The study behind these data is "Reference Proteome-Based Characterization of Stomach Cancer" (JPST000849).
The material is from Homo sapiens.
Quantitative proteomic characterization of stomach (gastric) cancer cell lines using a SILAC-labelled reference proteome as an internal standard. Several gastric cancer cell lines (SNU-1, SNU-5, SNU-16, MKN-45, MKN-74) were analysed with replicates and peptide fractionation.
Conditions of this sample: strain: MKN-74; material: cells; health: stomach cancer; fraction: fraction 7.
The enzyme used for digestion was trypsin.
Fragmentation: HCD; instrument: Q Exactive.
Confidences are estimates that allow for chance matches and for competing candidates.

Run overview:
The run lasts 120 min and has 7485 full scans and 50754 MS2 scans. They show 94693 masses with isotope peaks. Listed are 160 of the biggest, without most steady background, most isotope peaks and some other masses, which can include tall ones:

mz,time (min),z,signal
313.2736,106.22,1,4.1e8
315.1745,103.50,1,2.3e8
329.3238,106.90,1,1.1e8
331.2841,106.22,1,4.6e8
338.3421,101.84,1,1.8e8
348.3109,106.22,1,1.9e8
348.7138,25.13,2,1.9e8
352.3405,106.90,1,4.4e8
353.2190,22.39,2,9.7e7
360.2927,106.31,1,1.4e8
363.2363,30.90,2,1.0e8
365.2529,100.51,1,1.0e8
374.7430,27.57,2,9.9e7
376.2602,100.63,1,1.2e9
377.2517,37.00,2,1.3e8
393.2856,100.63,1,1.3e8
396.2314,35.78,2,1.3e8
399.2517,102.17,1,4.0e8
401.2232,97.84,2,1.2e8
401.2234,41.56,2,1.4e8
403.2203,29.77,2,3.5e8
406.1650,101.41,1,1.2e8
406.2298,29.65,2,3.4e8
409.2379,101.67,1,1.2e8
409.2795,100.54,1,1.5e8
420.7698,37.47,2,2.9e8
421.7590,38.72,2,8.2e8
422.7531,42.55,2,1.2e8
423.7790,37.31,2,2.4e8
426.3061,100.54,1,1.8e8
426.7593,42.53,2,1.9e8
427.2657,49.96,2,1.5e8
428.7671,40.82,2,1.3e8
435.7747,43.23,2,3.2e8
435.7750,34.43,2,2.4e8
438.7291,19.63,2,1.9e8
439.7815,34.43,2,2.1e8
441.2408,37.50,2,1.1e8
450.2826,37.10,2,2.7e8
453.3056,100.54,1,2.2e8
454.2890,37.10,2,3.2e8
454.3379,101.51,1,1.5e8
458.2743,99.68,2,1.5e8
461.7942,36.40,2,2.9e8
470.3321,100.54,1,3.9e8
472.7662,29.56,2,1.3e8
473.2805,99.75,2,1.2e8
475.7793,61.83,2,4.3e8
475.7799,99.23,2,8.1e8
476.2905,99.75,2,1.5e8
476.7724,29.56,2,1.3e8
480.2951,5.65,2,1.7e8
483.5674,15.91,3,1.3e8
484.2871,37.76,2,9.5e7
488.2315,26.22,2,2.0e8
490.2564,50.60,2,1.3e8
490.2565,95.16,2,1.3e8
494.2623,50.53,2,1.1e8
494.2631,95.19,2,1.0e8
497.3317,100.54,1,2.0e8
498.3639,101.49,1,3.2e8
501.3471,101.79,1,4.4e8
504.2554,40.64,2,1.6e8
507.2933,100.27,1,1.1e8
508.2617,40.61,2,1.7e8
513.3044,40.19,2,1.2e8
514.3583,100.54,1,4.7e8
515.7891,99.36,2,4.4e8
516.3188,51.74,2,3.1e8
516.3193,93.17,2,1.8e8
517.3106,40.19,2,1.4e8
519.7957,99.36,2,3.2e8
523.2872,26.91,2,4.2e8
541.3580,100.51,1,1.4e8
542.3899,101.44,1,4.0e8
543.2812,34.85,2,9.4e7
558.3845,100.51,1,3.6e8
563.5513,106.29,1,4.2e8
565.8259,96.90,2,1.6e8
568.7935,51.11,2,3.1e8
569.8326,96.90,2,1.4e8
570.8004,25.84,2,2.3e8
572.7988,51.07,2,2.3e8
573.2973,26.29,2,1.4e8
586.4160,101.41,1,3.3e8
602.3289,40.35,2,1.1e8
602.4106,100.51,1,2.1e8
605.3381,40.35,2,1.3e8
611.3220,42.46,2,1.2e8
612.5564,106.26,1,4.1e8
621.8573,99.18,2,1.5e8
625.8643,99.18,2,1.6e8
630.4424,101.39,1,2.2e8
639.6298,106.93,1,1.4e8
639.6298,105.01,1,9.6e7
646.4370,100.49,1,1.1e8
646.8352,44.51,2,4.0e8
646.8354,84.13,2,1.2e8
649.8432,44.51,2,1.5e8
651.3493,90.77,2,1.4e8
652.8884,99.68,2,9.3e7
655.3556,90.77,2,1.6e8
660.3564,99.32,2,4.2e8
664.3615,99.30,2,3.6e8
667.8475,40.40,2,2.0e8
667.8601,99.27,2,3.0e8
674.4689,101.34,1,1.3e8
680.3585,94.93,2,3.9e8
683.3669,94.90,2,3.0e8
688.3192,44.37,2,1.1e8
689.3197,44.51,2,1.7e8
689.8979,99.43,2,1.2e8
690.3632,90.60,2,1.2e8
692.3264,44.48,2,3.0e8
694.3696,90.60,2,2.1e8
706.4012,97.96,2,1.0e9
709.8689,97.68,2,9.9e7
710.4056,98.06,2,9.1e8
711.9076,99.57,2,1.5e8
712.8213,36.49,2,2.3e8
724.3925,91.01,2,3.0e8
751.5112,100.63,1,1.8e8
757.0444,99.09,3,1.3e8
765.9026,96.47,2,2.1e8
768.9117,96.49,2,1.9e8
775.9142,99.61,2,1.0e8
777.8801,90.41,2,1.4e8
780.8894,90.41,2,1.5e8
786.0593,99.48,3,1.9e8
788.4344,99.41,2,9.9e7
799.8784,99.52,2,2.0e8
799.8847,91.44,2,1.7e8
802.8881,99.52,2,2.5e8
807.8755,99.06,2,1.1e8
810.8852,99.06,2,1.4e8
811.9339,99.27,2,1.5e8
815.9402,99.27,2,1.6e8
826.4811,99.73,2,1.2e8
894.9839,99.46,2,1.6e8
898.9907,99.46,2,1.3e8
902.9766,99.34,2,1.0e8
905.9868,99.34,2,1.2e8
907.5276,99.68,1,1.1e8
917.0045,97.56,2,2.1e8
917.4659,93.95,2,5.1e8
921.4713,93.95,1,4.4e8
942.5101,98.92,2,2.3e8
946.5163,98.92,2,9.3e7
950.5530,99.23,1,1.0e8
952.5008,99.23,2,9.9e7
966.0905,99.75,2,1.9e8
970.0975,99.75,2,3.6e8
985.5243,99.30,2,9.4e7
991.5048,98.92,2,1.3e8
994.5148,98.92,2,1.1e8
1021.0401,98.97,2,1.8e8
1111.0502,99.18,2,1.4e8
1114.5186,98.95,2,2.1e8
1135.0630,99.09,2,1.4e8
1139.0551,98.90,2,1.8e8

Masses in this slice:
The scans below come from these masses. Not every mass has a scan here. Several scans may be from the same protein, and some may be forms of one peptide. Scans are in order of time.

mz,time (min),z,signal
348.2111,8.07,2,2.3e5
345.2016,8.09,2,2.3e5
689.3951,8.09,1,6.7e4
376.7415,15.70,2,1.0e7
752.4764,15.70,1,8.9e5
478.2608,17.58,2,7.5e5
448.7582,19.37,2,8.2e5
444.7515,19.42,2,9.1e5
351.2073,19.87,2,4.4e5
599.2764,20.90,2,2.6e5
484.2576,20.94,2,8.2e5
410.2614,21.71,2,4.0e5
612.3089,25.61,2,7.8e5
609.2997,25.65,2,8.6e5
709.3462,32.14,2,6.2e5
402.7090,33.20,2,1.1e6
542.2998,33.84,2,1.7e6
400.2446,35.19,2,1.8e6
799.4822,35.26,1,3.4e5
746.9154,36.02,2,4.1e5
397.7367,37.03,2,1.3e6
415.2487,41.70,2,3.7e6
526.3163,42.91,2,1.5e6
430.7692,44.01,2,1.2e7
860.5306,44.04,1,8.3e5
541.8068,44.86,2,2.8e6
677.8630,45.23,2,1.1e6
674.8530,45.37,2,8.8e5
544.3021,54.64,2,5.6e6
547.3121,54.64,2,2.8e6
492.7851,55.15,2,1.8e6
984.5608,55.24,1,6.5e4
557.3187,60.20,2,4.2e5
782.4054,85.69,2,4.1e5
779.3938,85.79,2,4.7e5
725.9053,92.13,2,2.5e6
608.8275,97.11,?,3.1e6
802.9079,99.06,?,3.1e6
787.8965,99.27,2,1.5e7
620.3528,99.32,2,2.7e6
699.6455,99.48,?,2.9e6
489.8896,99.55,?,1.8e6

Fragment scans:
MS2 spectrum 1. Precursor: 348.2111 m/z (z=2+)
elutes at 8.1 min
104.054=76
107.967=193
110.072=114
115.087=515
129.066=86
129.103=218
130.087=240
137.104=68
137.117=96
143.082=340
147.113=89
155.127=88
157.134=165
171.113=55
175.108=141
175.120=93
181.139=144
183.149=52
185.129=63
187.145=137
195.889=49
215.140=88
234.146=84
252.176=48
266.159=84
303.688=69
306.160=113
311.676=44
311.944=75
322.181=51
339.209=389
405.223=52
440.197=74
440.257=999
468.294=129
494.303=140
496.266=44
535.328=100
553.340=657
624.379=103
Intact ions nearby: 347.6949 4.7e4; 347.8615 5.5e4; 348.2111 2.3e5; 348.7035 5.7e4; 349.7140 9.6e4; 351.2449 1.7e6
Interpreted peaks:
181.14 → y(1) +R(+6)
252.18 → y(2) +A
339.21 → y(3) +S
440.26 → y(4) +T
553.34 → y(5) +L
624.38 → y(6) +A
143.08 → b(2) +AA
322.18 → y(3)-NH3
535.33 → y(5)-H2O
303.69 → y(6)-H2O²⁺
115.09 → a(2)
157.13 → internal-AL-CO
185.13 → internal-AL
187.15 → internal-LT-CO
215.14 → internal-LT
Peptide matches:
1) AALTSAR(+6) - 99%
From: 26S proteasome non-ATPase regulatory subunit 11 (PSMD11, O00231)

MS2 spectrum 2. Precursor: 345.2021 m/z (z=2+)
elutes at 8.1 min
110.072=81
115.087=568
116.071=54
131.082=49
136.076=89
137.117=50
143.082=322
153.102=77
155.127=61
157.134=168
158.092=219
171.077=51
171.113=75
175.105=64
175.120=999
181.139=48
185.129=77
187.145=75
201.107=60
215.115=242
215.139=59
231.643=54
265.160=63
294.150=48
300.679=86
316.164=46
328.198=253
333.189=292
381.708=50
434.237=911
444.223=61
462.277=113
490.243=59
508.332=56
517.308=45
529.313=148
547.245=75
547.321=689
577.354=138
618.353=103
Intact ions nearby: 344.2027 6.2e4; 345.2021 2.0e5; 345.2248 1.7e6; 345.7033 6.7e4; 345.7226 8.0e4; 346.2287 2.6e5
Relative to scan 1, this peptide measures about 6.02 Da lighter. The peaks in common include scan 1's b(2). Shifted by that mass: that scan's y(1) to 175.12, y(3) to 333.19, y(4) to 434.24, y(5) to 547.32, y(6) to 618.35.
Interpreted peaks:
175.12 → y(1) +R
333.19 → y(3) +SA
434.24 → y(4) +T
547.32 → y(5) +L
618.35 → y(6) +A
143.08 → b(2) +AA
158.09 → y(1)-NH3
316.16 → y(3)-NH3
529.31 → y(5)-H2O
265.16 → y(5)-H2O²⁺
300.68 → y(6)-H2O²⁺
115.09 → a(2)
157.13 → internal-AL-CO
185.13 → internal-AL
187.15 → internal-LT-CO
215.14 → internal-LT
Peptide matches:
1) AALTSAR - 98%
From: 26S proteasome non-ATPase regulatory subunit 11 (PSMD11, O00231)

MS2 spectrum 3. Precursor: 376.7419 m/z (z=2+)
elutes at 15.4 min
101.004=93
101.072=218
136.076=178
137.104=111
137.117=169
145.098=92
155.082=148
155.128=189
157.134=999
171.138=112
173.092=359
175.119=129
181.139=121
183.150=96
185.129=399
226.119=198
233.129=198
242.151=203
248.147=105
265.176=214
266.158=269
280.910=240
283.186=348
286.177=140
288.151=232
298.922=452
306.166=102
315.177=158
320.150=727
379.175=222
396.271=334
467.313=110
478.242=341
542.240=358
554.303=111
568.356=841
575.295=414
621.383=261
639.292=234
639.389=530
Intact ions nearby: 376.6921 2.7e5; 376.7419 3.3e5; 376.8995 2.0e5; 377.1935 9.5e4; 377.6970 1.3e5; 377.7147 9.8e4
Interpreted peaks:
155.13 → y(1) +K(+8)
283.19 → y(2) +Q
396.27 → y(3) +L
467.31 → y(4) +A
568.36 → y(5) +T
639.39 → y(6) +A
185.13 → b(2) +LA
286.18 → b(3) +T
137.12 → y(1)-H2O
265.18 → y(2)-H2O
266.16 → y(2)-NH3
621.38 → y(6)-H2O
157.13 → a(2)
145.10 → internal-AT-CO
155.08 → internal-AT-H2O
173.09 → internal-AT
242.15 → internal-LQ
101.07 → imm(Q)
Peptide matches:
1) LATALQK(+8) - 99%
From: Isoform 2 of Tropomyosin alpha-3 chain (TPM3, P06753-2) (or a close relative)

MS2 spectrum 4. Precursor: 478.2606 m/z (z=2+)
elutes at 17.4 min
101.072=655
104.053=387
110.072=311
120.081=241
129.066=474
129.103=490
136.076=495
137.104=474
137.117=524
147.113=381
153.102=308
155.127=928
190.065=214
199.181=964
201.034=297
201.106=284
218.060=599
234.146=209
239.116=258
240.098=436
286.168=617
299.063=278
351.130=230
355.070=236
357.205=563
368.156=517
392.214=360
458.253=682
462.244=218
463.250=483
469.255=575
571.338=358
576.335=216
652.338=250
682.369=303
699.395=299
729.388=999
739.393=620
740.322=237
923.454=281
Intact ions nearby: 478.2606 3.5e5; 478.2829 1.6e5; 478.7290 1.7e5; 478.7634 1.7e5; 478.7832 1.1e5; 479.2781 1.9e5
Interpreted peaks:
155.13 → y(1) +K(+8)
286.17 → y(2) +M
357.21 → y(3) +A
458.25 → y(4) +T
571.34 → y(5) +L
699.40 → y(6) +Q
137.12 → y(1)-H2O
682.37 → y(6)-NH3
239.12 → b(2)-H2O
240.10 → b(2)-NH3
368.16 → b(3)-NH3
652.34 → b(6)-H2O
101.07 → a(1)
469.26 → precursor-H2O²⁺
104.05 → imm(M)
Peptide matches:
1) QQQLTAMK(+8) - 99%
From: Myosin-9 (MYH9, P35579) (or a close relative)

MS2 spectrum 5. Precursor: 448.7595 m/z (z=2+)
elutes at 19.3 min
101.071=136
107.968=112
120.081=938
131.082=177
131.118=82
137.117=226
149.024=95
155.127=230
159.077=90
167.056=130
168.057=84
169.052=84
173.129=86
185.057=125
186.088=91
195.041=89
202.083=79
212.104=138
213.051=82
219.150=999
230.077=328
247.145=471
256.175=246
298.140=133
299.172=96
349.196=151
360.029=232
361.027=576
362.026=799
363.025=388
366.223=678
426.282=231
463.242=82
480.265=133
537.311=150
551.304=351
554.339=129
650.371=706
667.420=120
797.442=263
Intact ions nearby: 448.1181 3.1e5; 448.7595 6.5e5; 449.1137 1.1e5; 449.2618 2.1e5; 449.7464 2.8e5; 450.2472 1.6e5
Interpreted peaks:
155.13 → y(1) +K(+8)
366.22 → y(3) +PN
480.27 → y(4) +N
551.30 → y(5) +A
650.37 → y(6) +V
797.44 → y(7) +F
247.15 → b(2) +VF
137.12 → y(1)-H2O
349.20 → y(3)-NH3
463.24 → y(4)-NH3
219.15 → a(2)
186.09 → internal-AN
212.10 → internal-NP
120.08 → imm(F)
Peptide matches:
1) VFVANPNK(+8) - 99%
From: Calcium-binding protein 39 (CAB39, Q9Y376)

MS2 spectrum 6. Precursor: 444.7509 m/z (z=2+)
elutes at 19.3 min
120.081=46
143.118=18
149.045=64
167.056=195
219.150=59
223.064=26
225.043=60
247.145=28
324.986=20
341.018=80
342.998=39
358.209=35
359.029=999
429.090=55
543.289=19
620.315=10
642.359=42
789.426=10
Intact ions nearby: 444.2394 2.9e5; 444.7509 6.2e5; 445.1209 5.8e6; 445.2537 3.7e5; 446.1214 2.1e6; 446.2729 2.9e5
Compared with scan 5, the neutral mass is about 8.02 Da lighter. The peaks in common include scan 5's b(2). Shifted by that mass: that scan's y(3) to 358.21, y(5) to 543.29, y(6) to 642.36, y(7) to 789.43.
Interpreted peaks:
358.21 → y(3) +PNK
543.29 → y(5) +AN
642.36 → y(6) +V
789.43 → y(7) +F
247.15 → b(2) +VF
219.15 → a(2)
120.08 → imm(F)
Peptide matches:
1) VFVANPNK - 90%
From: Calcium-binding protein 39 (CAB39, Q9Y376)

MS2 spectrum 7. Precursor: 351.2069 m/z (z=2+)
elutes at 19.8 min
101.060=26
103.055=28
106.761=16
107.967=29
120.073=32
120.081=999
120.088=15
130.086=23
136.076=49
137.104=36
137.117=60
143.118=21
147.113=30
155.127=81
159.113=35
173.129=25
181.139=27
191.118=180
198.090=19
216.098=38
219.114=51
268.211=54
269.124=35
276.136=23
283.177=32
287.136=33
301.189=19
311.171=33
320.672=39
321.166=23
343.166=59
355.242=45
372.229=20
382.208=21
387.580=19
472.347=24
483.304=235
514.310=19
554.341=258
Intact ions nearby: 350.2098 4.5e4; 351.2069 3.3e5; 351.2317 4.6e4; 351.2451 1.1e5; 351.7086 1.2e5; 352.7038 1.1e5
Interpreted peaks:
155.13 → y(1) +K(+8)
268.21 → y(2) +I
355.24 → y(3) +S
483.30 → y(5) +GA
554.34 → y(6) +A
219.11 → b(2) +FA
276.14 → b(3) +G
137.12 → y(1)-H2O
191.12 → a(2)
198.09 → internal-GAS-H2O
216.10 → internal-GAS
287.14 → internal-AGAS
120.08 → imm(F)
Peptide matches:
1) FAGASIK(+8) - 99%
From: Insulin-like growth factor 2 mRNA-binding protein 3 (IGF2BP3, O00425) (or a close relative)

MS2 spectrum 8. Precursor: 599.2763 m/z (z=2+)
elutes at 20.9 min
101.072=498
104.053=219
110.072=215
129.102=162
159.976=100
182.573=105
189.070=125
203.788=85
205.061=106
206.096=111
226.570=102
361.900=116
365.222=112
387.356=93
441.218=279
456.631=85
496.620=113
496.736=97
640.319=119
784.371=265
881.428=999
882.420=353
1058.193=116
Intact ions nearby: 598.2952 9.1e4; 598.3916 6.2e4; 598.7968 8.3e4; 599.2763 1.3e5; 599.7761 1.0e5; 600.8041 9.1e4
Interpreted peaks:
365.22 → y(3) +PSR(+6)
640.32 → y(6) +GSM
784.37 → y(8) +GS
881.43 → y(9) +P
441.22 → y(9)²⁺
189.07 → b(2) +MG
496.74 → y(10)-NH3²⁺
101.07 → imm(Q)
104.05 → imm(M)
Peptide matches:
1) MGQPGSGSMPSR(+6) - 90%
From: Ataxin-2 (ATXN2, Q99700)

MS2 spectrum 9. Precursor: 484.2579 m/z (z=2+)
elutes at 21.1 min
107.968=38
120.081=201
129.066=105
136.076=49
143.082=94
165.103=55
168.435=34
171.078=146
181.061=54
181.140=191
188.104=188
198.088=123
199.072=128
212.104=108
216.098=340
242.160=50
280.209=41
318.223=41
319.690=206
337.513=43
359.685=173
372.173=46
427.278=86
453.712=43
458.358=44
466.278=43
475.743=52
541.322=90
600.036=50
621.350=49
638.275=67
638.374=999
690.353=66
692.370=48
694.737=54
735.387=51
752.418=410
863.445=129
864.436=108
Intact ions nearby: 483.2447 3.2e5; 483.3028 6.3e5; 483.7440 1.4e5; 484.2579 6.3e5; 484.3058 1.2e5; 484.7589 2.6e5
Interpreted peaks:
181.14 → y(1) +R(+6)
280.21 → y(2) +V
427.28 → y(3) +F
541.32 → y(4) +N
638.37 → y(5) +P
319.69 → y(5)²⁺
752.42 → y(6) +N
216.10 → b(2) +NT
621.35 → y(5)-NH3
735.39 → y(6)-NH3
198.09 → b(2)-H2O
199.07 → b(2)-NH3
188.10 → a(2)
475.74 → precursor-NH3²⁺
212.10 → internal-NP
120.08 → imm(F)
Peptide matches:
1) NTNPNFVR(+6) - 99%
From: Myosin-9 (MYH9, P35579) (or a close relative)

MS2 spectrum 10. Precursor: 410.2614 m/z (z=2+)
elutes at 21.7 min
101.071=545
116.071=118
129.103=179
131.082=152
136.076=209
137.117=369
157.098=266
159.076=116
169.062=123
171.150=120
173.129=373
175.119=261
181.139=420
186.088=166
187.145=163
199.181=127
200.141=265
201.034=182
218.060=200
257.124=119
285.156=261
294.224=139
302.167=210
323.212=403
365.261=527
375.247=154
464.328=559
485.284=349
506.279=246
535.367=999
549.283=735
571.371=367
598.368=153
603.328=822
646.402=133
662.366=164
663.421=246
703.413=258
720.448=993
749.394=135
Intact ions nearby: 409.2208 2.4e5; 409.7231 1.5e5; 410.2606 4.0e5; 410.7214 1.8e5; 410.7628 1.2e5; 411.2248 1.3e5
Interpreted peaks:
181.14 → y(1) +R(+6)
294.22 → y(2) +L
365.26 → y(3) +A
464.33 → y(4) +V
535.37 → y(5) +A
663.42 → y(6) +Q
720.45 → y(7) +G
157.10 → b(2) +VG
285.16 → b(3) +Q
646.40 → y(6)-NH3
703.41 → y(7)-NH3
129.10 → a(2)
186.09 → internal-GQ
257.12 → internal-GQA
101.07 → imm(Q)
Peptide matches:
1) VGQAVALR(+6) - 99%
From: C-terminal-binding protein 1 (CTBP1, Q13363)

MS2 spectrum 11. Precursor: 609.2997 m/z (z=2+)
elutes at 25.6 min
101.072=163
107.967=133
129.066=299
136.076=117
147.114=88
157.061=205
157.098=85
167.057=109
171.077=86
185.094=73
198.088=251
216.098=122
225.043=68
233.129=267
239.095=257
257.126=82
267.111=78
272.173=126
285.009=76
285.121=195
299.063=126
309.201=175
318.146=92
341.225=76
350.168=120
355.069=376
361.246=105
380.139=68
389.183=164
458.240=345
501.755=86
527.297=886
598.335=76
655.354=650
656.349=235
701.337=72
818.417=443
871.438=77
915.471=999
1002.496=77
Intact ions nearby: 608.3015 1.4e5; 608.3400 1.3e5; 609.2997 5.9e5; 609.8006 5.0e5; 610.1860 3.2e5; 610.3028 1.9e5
Interpreted peaks:
272.17 → y(2) +PR
527.30 → y(5) +PGT
598.34 → y(6) +A
655.35 → y(7) +G
818.42 → y(8) +Y
915.47 → y(9) +P
458.24 → y(9)²⁺
1002.50 → y(10) +S
501.76 → y(10)²⁺
129.07 → b(2) +GA
216.10 → b(3) +S
198.09 → b(3)-H2O
285.12 → b(4)-H2O
101.07 → a(2)
157.10 → internal-SP-CO
185.09 → internal-SP
318.15 → internal-PYG
389.18 → internal-PYGA
136.08 → imm(Y)
Peptide matches:
1) GASSPYGAPGTPR - 99%
From: Telomere-associated protein RIF1 (RIF1, Q5UIP0)

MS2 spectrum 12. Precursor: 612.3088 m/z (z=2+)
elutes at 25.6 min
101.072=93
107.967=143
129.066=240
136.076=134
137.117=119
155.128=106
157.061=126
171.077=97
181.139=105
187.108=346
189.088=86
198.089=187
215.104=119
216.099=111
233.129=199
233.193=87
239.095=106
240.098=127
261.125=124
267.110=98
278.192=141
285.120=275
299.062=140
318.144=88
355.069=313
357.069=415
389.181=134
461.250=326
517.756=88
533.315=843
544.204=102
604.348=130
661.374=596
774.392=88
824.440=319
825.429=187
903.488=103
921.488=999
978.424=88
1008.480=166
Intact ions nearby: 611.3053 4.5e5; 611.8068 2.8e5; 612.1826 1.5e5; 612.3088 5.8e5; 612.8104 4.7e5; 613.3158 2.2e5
Against scan 11, the neutral mass is about 6.02 Da heavier. The peaks in common include that scan's b(2) and b(3). Moved by the same mass: that scan's y(2) to 278.19, y(5) to 533.32, y(6) to 604.35, y(7) to 661.37, y(8) to 824.44.
Interpreted peaks:
181.14 → y(1) +R(+6)
278.19 → y(2) +P
533.32 → y(5) +PGT
604.35 → y(6) +A
661.37 → y(7) +G
824.44 → y(8) +Y
921.49 → y(9) +P
461.25 → y(9)²⁺
129.07 → b(2) +GA
216.10 → b(3) +S
903.49 → y(9)-H2O
198.09 → b(3)-H2O
285.12 → b(4)-H2O
101.07 → a(2)
233.13 → internal-PY-CO
261.13 → internal-PY
318.14 → internal-PYG
389.18 → internal-PYGA
136.08 → imm(Y)
Peptide matches:
1) GASSPYGAPGTPR(+6) - 99%
From: Telomere-associated protein RIF1 (RIF1, Q5UIP0)

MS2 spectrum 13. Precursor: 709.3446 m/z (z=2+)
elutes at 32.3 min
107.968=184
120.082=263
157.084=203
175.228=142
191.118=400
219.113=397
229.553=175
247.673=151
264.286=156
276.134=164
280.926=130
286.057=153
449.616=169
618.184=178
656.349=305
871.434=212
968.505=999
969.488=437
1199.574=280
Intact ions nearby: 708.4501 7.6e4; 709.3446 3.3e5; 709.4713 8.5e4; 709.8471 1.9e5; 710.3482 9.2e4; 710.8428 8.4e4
Interpreted peaks:
656.35 → y(6)
871.43 → y(8) +SQ
1199.57 → y(12)
219.11 → b(2) +FA
276.13 → b(3) +G
191.12 → a(2)
120.08 → imm(F)
Peptide matches:
1) FAGSSPSQSSMVAR(+6) - 85%
From: Interleukin-1 receptor-associated kinase 1 (IRAK1, P51617)

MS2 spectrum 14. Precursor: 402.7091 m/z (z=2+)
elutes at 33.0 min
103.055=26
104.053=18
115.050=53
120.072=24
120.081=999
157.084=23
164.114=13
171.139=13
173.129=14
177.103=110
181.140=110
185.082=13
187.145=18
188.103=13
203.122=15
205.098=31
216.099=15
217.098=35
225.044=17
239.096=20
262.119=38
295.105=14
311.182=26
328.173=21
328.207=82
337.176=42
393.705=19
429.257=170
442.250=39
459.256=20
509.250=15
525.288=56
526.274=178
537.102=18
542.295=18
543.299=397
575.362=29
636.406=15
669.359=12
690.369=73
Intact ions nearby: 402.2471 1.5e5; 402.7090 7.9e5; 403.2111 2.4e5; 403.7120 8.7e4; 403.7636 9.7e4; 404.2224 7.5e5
Interpreted peaks:
181.14 → y(1) +R(+6)
328.21 → y(2) +F
429.26 → y(3) +T
543.30 → y(4) +N
690.37 → y(5) +F
115.05 → b(2) +GG
262.12 → b(3) +F
164.11 → y(1)-NH3
311.18 → y(2)-NH3
525.29 → y(4)-H2O
526.27 → y(4)-NH3
337.18 → y(5)-NH3²⁺
393.71 → precursor-H2O²⁺
177.10 → internal-GF-CO
188.10 → internal-NT-CO
205.10 → internal-GF
216.10 → internal-NT
120.08 → imm(F)
Peptide matches:
1) GGFNTFR(+6) - 99%
From: Probable ATP-dependent RNA helicase DDX5 (DDX5, P17844)

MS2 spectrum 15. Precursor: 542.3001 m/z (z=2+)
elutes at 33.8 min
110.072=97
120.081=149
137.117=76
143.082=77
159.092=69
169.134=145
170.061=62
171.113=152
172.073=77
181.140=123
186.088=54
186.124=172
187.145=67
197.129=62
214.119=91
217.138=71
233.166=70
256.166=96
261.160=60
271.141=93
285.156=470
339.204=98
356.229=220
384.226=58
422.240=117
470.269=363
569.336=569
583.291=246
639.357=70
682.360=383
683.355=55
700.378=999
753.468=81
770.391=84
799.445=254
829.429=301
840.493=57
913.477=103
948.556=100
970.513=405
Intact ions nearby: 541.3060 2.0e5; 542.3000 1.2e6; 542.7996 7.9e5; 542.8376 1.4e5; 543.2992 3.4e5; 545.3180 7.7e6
Interpreted peaks:
181.14 → y(1) +R(+6)
470.27 → y(4) +TTS
569.34 → y(5) +V
700.38 → y(6) +M
799.45 → y(7) +V
970.51 → y(9) +GN
171.11 → b(2) +IG
285.16 → b(3) +N
384.23 → b(4) +V
682.36 → y(6)-H2O
683.36 → y(6)-NH3
356.23 → a(4)
172.07 → internal-GN
186.12 → internal-NV-CO
214.12 → internal-NV
271.14 → internal-GNV
Peptide matches:
1) IGNVMVTTSR(+6) - 99%
From: Late secretory pathway protein AVL9 homolog (AVL9, Q8NBF6)

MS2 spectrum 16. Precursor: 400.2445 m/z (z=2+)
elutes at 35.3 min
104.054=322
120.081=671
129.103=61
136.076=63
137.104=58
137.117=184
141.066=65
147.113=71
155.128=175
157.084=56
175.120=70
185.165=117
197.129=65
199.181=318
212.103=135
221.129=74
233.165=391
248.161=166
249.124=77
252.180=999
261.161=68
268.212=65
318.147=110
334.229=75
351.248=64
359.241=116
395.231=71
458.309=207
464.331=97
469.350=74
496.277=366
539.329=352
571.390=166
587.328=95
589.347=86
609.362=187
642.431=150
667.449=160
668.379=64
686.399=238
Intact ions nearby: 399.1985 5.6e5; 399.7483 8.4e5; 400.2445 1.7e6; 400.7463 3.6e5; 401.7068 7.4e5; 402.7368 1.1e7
Interpreted peaks:
155.13 → y(1) +K(+8)
252.18 → y(2) +P
351.25 → y(3) +V
539.33 → y(5) +TS
686.40 → y(6) +F
261.16 → b(2) +IF
137.12 → y(1)-H2O
233.17 → a(2)
197.13 → internal-VP
221.13 → internal-FT-CO
249.12 → internal-FT
120.08 → imm(F)
Peptide matches:
1) IFTSVPK(+8) - 99%
From: BolA-like protein 3 (BOLA3, Q53S33)

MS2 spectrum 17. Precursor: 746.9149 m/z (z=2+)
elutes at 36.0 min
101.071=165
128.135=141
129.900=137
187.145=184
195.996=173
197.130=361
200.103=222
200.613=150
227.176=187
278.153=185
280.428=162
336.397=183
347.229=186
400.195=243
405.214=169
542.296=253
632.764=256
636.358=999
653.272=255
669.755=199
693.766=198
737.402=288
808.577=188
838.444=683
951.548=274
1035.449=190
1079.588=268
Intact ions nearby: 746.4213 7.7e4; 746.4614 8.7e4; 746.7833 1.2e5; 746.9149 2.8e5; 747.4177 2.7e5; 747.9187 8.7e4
Interpreted peaks:
636.36 → y(6)
737.40 → y(7) +T
838.44 → y(8) +T
951.55 → y(9) +I
1079.59 → y(10) +Q
542.30 → b(5)
197.13 → b(2)-H2O
187.15 → a(2)
200.10 → internal-AQ
101.07 → imm(Q)
Peptide matches:
1) ITAQQITTPGAQQK(+8) - 90%
From: E1A-binding protein p400 (EP400, Q96L91)

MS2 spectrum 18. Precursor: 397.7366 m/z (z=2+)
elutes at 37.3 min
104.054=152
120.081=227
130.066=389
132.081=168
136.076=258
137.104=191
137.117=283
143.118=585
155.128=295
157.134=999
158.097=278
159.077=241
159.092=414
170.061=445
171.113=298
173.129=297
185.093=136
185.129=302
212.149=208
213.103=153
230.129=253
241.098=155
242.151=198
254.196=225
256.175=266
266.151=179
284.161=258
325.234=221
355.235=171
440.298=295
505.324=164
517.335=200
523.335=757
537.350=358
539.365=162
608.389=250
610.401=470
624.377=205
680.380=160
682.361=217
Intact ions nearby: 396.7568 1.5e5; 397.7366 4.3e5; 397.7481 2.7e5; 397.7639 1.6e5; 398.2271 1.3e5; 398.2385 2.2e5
Interpreted peaks:
155.13 → y(1) +K(+8)
254.20 → y(2) +V
440.30 → y(4) +SV
537.35 → y(5) +P
608.39 → y(6) +A
137.12 → y(1)-H2O
230.13 → a(2)
159.09 → imm(W)
Peptide matches:
1) WAPSVVK(+8) - 99%
From: SWI/SNF-related matrix-associated actin-dependent regulator of chromatin subfamily A member 4 (SMARCA4, P51532) (or a close relative)

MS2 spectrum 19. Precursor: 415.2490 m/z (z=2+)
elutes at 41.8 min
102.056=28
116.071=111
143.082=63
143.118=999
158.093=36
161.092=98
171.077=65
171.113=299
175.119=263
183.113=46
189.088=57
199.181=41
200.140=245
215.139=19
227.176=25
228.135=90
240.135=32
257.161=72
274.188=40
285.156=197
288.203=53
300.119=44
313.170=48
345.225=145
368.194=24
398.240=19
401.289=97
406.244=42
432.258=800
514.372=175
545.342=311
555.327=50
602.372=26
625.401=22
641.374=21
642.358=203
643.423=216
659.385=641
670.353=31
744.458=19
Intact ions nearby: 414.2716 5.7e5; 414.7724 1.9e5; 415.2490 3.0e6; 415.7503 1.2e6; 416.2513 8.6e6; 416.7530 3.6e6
Interpreted peaks:
175.12 → y(1) +R
274.19 → y(2) +V
345.23 → y(3) +A
432.26 → y(4) +S
545.34 → y(5) +I
659.39 → y(6) +N
171.11 → b(2) +GL
285.16 → b(3) +N
398.24 → b(4) +I
158.09 → y(1)-NH3
641.37 → y(6)-H2O
642.36 → y(6)-NH3
143.12 → a(2)
257.16 → a(3)
406.24 → precursor-H2O²⁺
200.14 → internal-LN-CO
228.14 → internal-LN
Peptide matches:
1) GLNISAVR - 99%
From: Eukaryotic translation initiation factor 4B (EIF4B, P23588)

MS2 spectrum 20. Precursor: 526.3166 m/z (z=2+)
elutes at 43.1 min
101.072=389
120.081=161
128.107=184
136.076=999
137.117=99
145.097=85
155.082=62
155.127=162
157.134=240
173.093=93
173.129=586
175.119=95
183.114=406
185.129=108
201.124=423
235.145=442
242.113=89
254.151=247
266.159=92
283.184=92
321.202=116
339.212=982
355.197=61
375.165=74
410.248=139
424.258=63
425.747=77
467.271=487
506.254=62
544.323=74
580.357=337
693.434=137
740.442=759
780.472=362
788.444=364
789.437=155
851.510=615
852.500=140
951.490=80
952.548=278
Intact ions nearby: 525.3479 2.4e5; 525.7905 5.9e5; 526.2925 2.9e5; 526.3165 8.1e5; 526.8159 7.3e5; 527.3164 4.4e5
Interpreted peaks:
155.13 → y(1) +K(+8)
339.21 → y(3) +PS
410.25 → y(4) +A
467.27 → y(5) +G
580.36 → y(6) +L
693.43 → y(7) +L
780.47 → y(8) +S
851.51 → y(9) +A
952.55 → y(10) +T
201.12 → b(2) +VT
137.12 → y(1)-H2O
321.20 → y(3)-H2O
183.11 → b(2)-H2O
254.15 → b(3)-H2O
173.13 → a(2)
145.10 → internal-TA-CO
155.08 → internal-TA-H2O
173.09 → internal-TA
Peptide matches:
1) VTASLLGAPSK(+8) - 99%
From: Serine/threonine-protein kinase MRCK beta (CDC42BPB, Q9Y5S2)

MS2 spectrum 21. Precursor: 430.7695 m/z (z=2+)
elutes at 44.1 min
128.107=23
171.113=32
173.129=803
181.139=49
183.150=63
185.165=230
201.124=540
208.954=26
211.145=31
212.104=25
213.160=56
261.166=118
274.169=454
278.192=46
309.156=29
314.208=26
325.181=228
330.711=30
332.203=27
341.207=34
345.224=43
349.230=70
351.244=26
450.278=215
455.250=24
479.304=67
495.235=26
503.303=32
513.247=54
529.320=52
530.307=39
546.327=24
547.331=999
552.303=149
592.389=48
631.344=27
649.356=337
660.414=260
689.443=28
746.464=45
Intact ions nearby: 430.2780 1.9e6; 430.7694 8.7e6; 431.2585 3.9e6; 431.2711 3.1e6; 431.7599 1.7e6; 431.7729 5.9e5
Interpreted peaks:
181.14 → y(1) +R(+6)
278.19 → y(2) +P
349.23 → y(3) +A
450.28 → y(4) +T
547.33 → y(5) +P
274.17 → y(5)²⁺
660.41 → y(6) +L
330.71 → y(6)²⁺
201.12 → b(2) +SI
314.21 → b(3) +L
261.17 → y(2)-NH3
332.20 → y(3)-NH3
529.32 → y(5)-H2O
530.31 → y(5)-NH3
173.13 → a(2)
183.15 → internal-LP-CO
211.15 → internal-LP
Peptide matches:
1) SILPTAPR(+6) - 99%
From: Eukaryotic translation initiation factor 4B (EIF4B, P23588)

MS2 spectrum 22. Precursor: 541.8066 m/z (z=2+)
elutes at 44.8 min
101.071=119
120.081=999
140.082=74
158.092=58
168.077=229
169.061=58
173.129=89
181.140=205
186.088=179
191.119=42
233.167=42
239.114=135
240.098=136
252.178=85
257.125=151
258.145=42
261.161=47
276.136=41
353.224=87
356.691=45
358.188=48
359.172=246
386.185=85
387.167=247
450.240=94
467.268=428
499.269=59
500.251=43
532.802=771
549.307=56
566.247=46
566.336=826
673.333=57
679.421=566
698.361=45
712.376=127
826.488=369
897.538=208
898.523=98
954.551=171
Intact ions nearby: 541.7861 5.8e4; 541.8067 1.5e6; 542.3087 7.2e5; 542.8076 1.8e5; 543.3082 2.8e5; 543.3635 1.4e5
Interpreted peaks:
181.14 → y(1) +R(+6)
252.18 → y(2) +A
353.22 → y(3) +T
467.27 → y(4) +N
566.34 → y(5) +V
679.42 → y(6) +L
826.49 → y(7) +F
954.55 → y(9) +GA
186.09 → b(2) +QG
257.13 → b(3) +A
450.24 → y(4)-NH3
549.31 → y(5)-NH3
168.08 → b(2)-H2O
169.06 → b(2)-NH3
239.11 → b(3)-H2O
240.10 → b(3)-NH3
386.19 → b(4)-H2O
387.17 → b(4)-NH3
499.27 → b(5)-H2O
500.25 → b(5)-NH3
712.38 → b(7)-H2O
101.07 → a(1)
158.09 → a(2)
532.80 → precursor-H2O²⁺
233.17 → internal-FL-CO
261.16 → internal-FL
276.14 → internal-GAF
120.08 → imm(F)
Peptide matches:
1) QGAFLVNTAR(+6) - 99%
From: C-terminal-binding protein 1 (CTBP1, Q13363)

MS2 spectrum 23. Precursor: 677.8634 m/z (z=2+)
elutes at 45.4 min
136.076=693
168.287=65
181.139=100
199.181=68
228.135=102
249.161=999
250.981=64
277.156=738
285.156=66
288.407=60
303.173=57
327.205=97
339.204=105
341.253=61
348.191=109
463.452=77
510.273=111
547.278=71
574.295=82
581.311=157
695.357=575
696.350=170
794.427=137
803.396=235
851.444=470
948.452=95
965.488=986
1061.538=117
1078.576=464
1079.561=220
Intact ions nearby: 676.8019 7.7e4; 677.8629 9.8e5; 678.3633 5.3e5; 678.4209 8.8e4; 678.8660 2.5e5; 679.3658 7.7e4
Interpreted peaks:
181.14 → y(1) +R(+6)
510.27 → y(4) +NNT
581.31 → y(5) +A
695.36 → y(6) +N
794.43 → y(7) +V
851.44 → y(8) +G
965.49 → y(9) +N
1078.58 → y(10) +I
277.16 → b(2) +YL
948.45 → y(9)-NH3
1061.54 → y(10)-NH3
249.16 → a(2)
228.14 → internal-IN
285.16 → internal-ING
136.08 → imm(Y)
Peptide matches:
1) YLINGVNANNTR(+6) - 99%
From: Structural maintenance of chromosomes protein 2 (SMC2, O95347)

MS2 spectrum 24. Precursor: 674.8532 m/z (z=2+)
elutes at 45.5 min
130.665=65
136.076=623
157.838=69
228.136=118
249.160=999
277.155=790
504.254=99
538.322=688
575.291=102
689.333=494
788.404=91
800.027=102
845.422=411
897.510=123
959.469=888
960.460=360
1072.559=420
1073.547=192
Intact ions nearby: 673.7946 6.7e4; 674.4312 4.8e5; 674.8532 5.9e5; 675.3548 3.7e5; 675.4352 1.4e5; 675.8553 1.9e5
Against scan 23, this peptide measures about 6.02 Da lighter. The peaks in common include scan 23's b(2). Moved by the same mass: that scan's y(4) to 504.25, y(5) to 575.29, y(6) to 689.33, y(7) to 788.40, y(8) to 845.42.
Interpreted peaks:
504.25 → y(4)
575.29 → y(5) +A
689.33 → y(6) +N
788.40 → y(7) +V
845.42 → y(8) +G
959.47 → y(9) +N
1072.56 → y(10) +I
277.16 → b(2) +YL
1073.55 → b(10)
249.16 → a(2)
228.14 → internal-IN
136.08 → imm(Y)
Peptide matches:
1) YLINGVNANNTR - 99%
From: Structural maintenance of chromosomes protein 2 (SMC2, O95347)

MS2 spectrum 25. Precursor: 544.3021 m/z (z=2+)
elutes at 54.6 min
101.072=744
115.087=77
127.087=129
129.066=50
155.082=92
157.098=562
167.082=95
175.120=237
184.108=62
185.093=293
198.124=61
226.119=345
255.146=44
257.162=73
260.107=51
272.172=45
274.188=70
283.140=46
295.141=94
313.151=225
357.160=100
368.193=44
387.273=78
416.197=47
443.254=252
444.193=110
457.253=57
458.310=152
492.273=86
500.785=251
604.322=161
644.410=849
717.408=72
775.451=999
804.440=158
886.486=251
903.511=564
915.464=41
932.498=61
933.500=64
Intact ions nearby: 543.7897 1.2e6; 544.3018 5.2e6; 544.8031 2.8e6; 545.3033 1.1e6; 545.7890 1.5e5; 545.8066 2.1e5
Interpreted peaks:
175.12 → y(1) +R
274.19 → y(2) +V
387.27 → y(3) +I
458.31 → y(4) +A
644.41 → y(6) +VS
775.45 → y(7) +M
903.51 → y(8) +Q
500.79 → y(9)²⁺ +P
185.09 → b(2) +SP
313.15 → b(3) +Q
444.19 → b(4) +M
257.16 → y(2)-NH3
886.49 → y(8)-NH3
443.25 → y(8)-H2O²⁺
492.27 → y(9)-NH3²⁺
167.08 → b(2)-H2O
295.14 → b(3)-H2O
157.10 → a(2)
416.20 → a(4)
198.12 → internal-PQ-CO
226.12 → internal-PQ
260.11 → internal-QM
357.16 → internal-PQM
101.07 → imm(Q)
Peptide matches:
1) SPQMVSAIVR - 99%
From: Catenin beta-1 (CTNNB1, P35222)
Likely also present: GPQSLFNAPR, charge 2, m/z 543.79; its peaks: b(2) 155.08, y(2) 272.17, b(3) 283.14, y(4) 457.25, y(5) 604.32, y(6) 717.41, y(7) 804.44, y(8) 932.50

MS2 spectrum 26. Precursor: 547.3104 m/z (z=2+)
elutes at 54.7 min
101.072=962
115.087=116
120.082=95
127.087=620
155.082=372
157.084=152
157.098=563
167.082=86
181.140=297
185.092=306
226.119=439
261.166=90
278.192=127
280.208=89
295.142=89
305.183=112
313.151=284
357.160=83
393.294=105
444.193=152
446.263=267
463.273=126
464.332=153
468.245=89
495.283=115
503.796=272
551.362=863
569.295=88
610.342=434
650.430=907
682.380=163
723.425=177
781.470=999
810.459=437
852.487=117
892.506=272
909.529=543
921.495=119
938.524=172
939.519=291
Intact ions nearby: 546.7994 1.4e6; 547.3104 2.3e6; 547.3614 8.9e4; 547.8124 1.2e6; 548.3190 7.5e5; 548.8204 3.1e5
Against scan 25, this peptide measures about 6.02 Da heavier. The peaks in common include scan 25's b(2), b(3) and b(4). Shifted by that mass: scan 25's y(1) to 181.14, y(2) to 280.21, y(3) to 393.29, y(4) to 464.33, y(6) to 650.43.
Interpreted peaks:
181.14 → y(1) +R(+6)
280.21 → y(2) +V
393.29 → y(3) +I
464.33 → y(4) +A
551.36 → y(5) +S
650.43 → y(6) +V
781.47 → y(7) +M
909.53 → y(8) +Q
503.80 → y(9)²⁺ +P
185.09 → b(2) +SP
313.15 → b(3) +Q
444.19 → b(4) +M
892.51 → y(8)-NH3
446.26 → y(8)-H2O²⁺
495.28 → y(9)-NH3²⁺
167.08 → b(2)-H2O
295.14 → b(3)-H2O
157.10 → a(2)
226.12 → internal-PQ
357.16 → internal-PQM
101.07 → imm(Q)
Peptide matches:
1) SPQMVSAIVR(+6) - 99%
From: Catenin beta-1 (CTNNB1, P35222)

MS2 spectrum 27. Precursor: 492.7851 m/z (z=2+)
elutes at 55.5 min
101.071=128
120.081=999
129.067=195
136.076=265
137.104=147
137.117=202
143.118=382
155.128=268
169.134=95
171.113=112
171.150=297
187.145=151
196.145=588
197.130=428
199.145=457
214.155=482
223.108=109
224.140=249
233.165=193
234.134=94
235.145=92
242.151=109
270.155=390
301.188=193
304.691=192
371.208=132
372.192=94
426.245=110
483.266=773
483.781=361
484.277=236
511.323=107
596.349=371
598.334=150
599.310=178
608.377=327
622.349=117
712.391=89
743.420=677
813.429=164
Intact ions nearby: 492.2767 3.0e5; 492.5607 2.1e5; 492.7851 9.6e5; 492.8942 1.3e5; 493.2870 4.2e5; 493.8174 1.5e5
Interpreted peaks:
155.13 → y(1) +K(+8)
270.16 → y(2) +D
426.25 → y(4) +GV
483.27 → y(5) +G
596.35 → y(6) +L
743.42 → y(7) +F
242.15 → b(2) +QI
137.12 → y(1)-H2O
224.14 → b(2)-H2O
371.21 → b(3)-H2O
372.19 → b(3)-NH3
598.33 → b(6)-H2O
101.07 → a(1)
214.16 → a(2)
483.78 → precursor-H2O²⁺
484.28 → precursor-NH3²⁺
143.12 → internal-LG-CO
171.11 → internal-LG
120.08 → imm(F)
Peptide matches:
1) QIFLGGVDK(+8) - 99%
From: ADP/ATP translocase 3 (SLC25A6, P12236) (or a close relative)

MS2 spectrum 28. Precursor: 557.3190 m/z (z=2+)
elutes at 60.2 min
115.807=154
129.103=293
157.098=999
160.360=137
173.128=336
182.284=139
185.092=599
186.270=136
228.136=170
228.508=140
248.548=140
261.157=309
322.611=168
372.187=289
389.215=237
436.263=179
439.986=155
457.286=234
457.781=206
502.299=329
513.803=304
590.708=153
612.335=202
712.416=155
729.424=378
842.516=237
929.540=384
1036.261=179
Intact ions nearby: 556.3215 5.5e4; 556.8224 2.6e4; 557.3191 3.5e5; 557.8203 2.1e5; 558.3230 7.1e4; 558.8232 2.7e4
Interpreted peaks:
261.16 → y(2) +NK
389.22 → y(3) +Q
502.30 → y(4) +L
729.42 → y(6) +NL
842.52 → y(7) +L
929.54 → y(8) +S
513.80 → y(9)²⁺ +P
185.09 → b(2) +SP
612.34 → b(6)
129.10 → y(1)-H2O
372.19 → y(3)-NH3
157.10 → a(2)
228.14 → internal-LN
Peptide matches:
1) SPSLNLLQNK - 99%
From: Receptor-interacting serine/threonine-protein kinase 2 (RIPK2, O43353)

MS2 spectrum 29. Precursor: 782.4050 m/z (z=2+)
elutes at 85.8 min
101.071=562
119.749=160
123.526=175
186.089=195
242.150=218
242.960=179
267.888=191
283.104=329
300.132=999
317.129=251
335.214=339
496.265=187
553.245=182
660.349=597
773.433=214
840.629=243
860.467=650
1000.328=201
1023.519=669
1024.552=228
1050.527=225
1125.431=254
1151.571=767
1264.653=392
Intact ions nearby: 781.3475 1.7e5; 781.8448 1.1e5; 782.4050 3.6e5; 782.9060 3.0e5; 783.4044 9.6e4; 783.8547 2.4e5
Interpreted peaks:
335.21 → y(3) +PGR(+6)
660.35 → y(7)
773.43 → y(8) +I
860.47 → y(9) +S
1023.52 → y(10) +Y
1151.57 → y(11) +Q
1264.65 → y(12) +I
300.13 → b(3) +NGQ
283.10 → b(3)-NH3
242.15 → internal-QI
101.07 → imm(Q)
Peptide matches:
1) NGQIQYSIGGPNPGR(+6) - 99%
From: NHL repeat-containing protein 2 (NHLRC2, Q8NBF2)

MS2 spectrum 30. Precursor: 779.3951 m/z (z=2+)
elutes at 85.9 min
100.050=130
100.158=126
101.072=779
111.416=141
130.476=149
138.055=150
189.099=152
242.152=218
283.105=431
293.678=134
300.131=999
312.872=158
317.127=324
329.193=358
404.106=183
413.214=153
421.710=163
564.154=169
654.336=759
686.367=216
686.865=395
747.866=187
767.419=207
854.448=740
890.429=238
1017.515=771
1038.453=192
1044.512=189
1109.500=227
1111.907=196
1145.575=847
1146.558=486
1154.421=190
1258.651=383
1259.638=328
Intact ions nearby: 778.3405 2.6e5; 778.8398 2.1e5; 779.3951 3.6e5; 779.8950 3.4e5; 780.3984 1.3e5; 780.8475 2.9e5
Against scan 29, the neutral mass is about 6.02 Da lighter. Shared peaks include scan 29's b(3). Moved by the same mass: scan 29's y(3) to 329.19, y(7) to 654.34, y(8) to 767.42, y(9) to 854.45, y(10) to 1017.52.
Interpreted peaks:
329.19 → y(3) +PGR
654.34 → y(7)
767.42 → y(8) +I
854.45 → y(9) +S
1017.52 → y(10) +Y
1145.58 → y(11) +Q
1258.65 → y(12) +I
300.13 → b(3) +NGQ
413.21 → b(4) +I
283.11 → b(3)-NH3
242.15 → internal-QI
101.07 → imm(Q)
Peptide matches:
1) NGQIQYSIGGPNPGR - 99%
From: NHL repeat-containing protein 2 (NHLRC2, Q8NBF2)

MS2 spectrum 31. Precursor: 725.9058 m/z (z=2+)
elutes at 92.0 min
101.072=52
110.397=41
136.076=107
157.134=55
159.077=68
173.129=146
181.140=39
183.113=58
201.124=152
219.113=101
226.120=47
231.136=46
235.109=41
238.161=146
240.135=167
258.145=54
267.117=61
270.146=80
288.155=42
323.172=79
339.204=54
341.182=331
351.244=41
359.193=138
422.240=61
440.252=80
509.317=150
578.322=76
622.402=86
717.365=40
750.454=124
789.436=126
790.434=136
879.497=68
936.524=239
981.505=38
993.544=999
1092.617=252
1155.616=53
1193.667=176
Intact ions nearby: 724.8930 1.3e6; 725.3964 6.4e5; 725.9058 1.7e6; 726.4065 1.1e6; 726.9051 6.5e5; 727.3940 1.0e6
Interpreted peaks:
181.14 → y(1) +R(+6)
238.16 → y(2) +G
351.24 → y(3) +I
509.32 → y(5) +SA
622.40 → y(6) +I
750.45 → y(7) +Q
879.50 → y(8) +E
440.25 → y(8)²⁺
936.52 → y(9) +G
993.54 → y(10) +G
1092.62 → y(11) +V
1193.67 → y(12) +T
159.08 → b(2) +AS
258.15 → b(3) +V
359.19 → b(4) +T
240.14 → b(3)-H2O
341.18 → b(4)-H2O
173.13 → internal-VT-CO
183.11 → internal-VT-H2O
201.12 → internal-VT
270.15 → internal-SVT-H2O
288.16 → internal-SVT
101.07 → imm(Q)
Peptide matches:
1) ASVTVGGEQISAIGR(+6) - 99%
From: D-aminoacyl-tRNA deacylase 1 (DTD1, Q8TEA8)

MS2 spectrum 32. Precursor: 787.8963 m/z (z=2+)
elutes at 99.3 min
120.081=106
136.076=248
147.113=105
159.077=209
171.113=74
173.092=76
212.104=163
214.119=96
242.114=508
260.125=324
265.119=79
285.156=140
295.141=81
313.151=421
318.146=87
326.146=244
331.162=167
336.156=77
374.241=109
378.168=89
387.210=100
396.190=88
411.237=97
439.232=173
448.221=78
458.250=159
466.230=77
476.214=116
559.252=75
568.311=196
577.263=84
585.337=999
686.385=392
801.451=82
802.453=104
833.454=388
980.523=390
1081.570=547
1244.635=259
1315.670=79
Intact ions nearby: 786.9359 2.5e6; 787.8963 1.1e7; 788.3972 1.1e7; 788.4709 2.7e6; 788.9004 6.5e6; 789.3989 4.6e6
Interpreted peaks:
147.11 → y(1) +K
374.24 → y(3) +NI
585.34 → y(5) +PN
686.39 → y(6) +T
833.45 → y(7) +F
980.52 → y(8) +F
1081.57 → y(9) +T
1244.64 → y(10) +Y
1315.67 → y(11) +A
159.08 → b(2) +TG
260.13 → b(3) +T
331.16 → b(4) +A
568.31 → y(5)-NH3
242.11 → b(3)-H2O
313.15 → b(4)-H2O
476.21 → b(5)-H2O
577.26 → b(6)-H2O
173.09 → internal-TA
212.10 → internal-PN
265.12 → internal-YT
318.15 → internal-TAY-H2O
326.15 → internal-PNN
336.16 → internal-TAY
396.19 → internal-TFF
439.23 → internal-PNNI
120.08 → imm(F)
136.08 → imm(Y)
Peptide matches:
1) TGTAYTFFTPNNIK - 99%
From: Probable ATP-dependent RNA helicase DDX5 (DDX5, P17844)

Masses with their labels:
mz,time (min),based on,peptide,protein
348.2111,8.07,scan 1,AALTSAR(+6),PSMD11
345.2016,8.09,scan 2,AALTSAR,PSMD11
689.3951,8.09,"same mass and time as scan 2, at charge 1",AALTSAR,PSMD11
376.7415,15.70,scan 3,LATALQK(+8),TPM3 (or a close relative)
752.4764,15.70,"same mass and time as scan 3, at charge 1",LATALQK(+8),TPM3 (or a close relative)
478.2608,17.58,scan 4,QQQLTAMK(+8),MYH9 (or a close relative)
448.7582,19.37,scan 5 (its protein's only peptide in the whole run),VFVANPNK(+8),CAB39 (rests on one peptide)
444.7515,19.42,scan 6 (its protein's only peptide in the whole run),VFVANPNK,CAB39 (rests on one peptide)
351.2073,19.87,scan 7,FAGASIK(+8),IGF2BP3 (or a close relative)
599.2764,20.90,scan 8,MGQPGSGSMPSR(+6),ATXN2
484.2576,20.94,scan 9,NTNPNFVR(+6),MYH9 (or a close relative)
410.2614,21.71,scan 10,VGQAVALR(+6),CTBP1
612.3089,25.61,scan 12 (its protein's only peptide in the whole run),GASSPYGAPGTPR(+6),RIF1 (rests on one peptide)
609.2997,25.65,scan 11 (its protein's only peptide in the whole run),GASSPYGAPGTPR,RIF1 (rests on one peptide)
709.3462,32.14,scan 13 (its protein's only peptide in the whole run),FAGSSPSQSSMVAR(+6),IRAK1 (rests on one peptide)
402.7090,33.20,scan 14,GGFNTFR(+6),DDX5
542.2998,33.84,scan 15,IGNVMVTTSR(+6),AVL9
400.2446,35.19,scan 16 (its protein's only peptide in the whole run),IFTSVPK(+8),BOLA3 (rests on one peptide)
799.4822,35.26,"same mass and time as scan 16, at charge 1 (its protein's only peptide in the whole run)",IFTSVPK(+8),BOLA3 (rests on one peptide)
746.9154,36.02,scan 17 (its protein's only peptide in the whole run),ITAQQITTPGAQQK(+8),EP400 (rests on one peptide)
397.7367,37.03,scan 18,WAPSVVK(+8),SMARCA4 (or a close relative)
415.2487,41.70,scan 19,GLNISAVR,EIF4B
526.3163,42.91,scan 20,VTASLLGAPSK(+8),CDC42BPB
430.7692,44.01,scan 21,SILPTAPR(+6),EIF4B
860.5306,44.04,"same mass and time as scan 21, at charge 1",SILPTAPR(+6),EIF4B
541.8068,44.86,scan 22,QGAFLVNTAR(+6),CTBP1
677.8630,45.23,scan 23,YLINGVNANNTR(+6),SMC2
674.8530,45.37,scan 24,YLINGVNANNTR,SMC2
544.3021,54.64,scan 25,SPQMVSAIVR,CTNNB1
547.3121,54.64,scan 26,SPQMVSAIVR(+6),CTNNB1
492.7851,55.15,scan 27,QIFLGGVDK(+8),SLC25A6 (or a close relative)
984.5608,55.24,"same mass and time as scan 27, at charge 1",QIFLGGVDK(+8),SLC25A6 (or a close relative)
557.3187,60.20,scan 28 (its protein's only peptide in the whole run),SPSLNLLQNK,RIPK2 (rests on one peptide)
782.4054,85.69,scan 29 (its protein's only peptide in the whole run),NGQIQYSIGGPNPGR(+6),NHLRC2 (rests on one peptide)
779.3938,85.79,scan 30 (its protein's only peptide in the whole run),NGQIQYSIGGPNPGR,NHLRC2 (rests on one peptide)
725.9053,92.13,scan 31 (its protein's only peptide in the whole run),ASVTVGGEQISAIGR(+6),DTD1 (rests on one peptide)
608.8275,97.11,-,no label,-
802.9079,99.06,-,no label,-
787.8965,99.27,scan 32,TGTAYTFFTPNNIK,DDX5
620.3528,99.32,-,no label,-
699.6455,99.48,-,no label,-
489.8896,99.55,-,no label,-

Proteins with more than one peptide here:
- Scans 4 and 9: 2 peptides of Myosin-9 (MYH9, P35579). These scans cover residues 663-670 and 803-810 of its 1960 residues. Each could also come from a close relative.
- Scans 10 and 22: 2 peptides of C-terminal-binding protein 1 (CTBP1, Q13363). These scans cover residues 185-192 and 257-266 of its 440 residues.
- Scans 14 and 32: 2 peptides of Probable ATP-dependent RNA helicase DDX5 (DDX5, P17844). These scans cover residues 438-451 and 503-509 of its 614 residues.
- Scans 19 and 21: 2 peptides of Eukaryotic translation initiation factor 4B (EIF4B, P23588). These scans cover residues 71-78 and 118-125 of its 611 residues.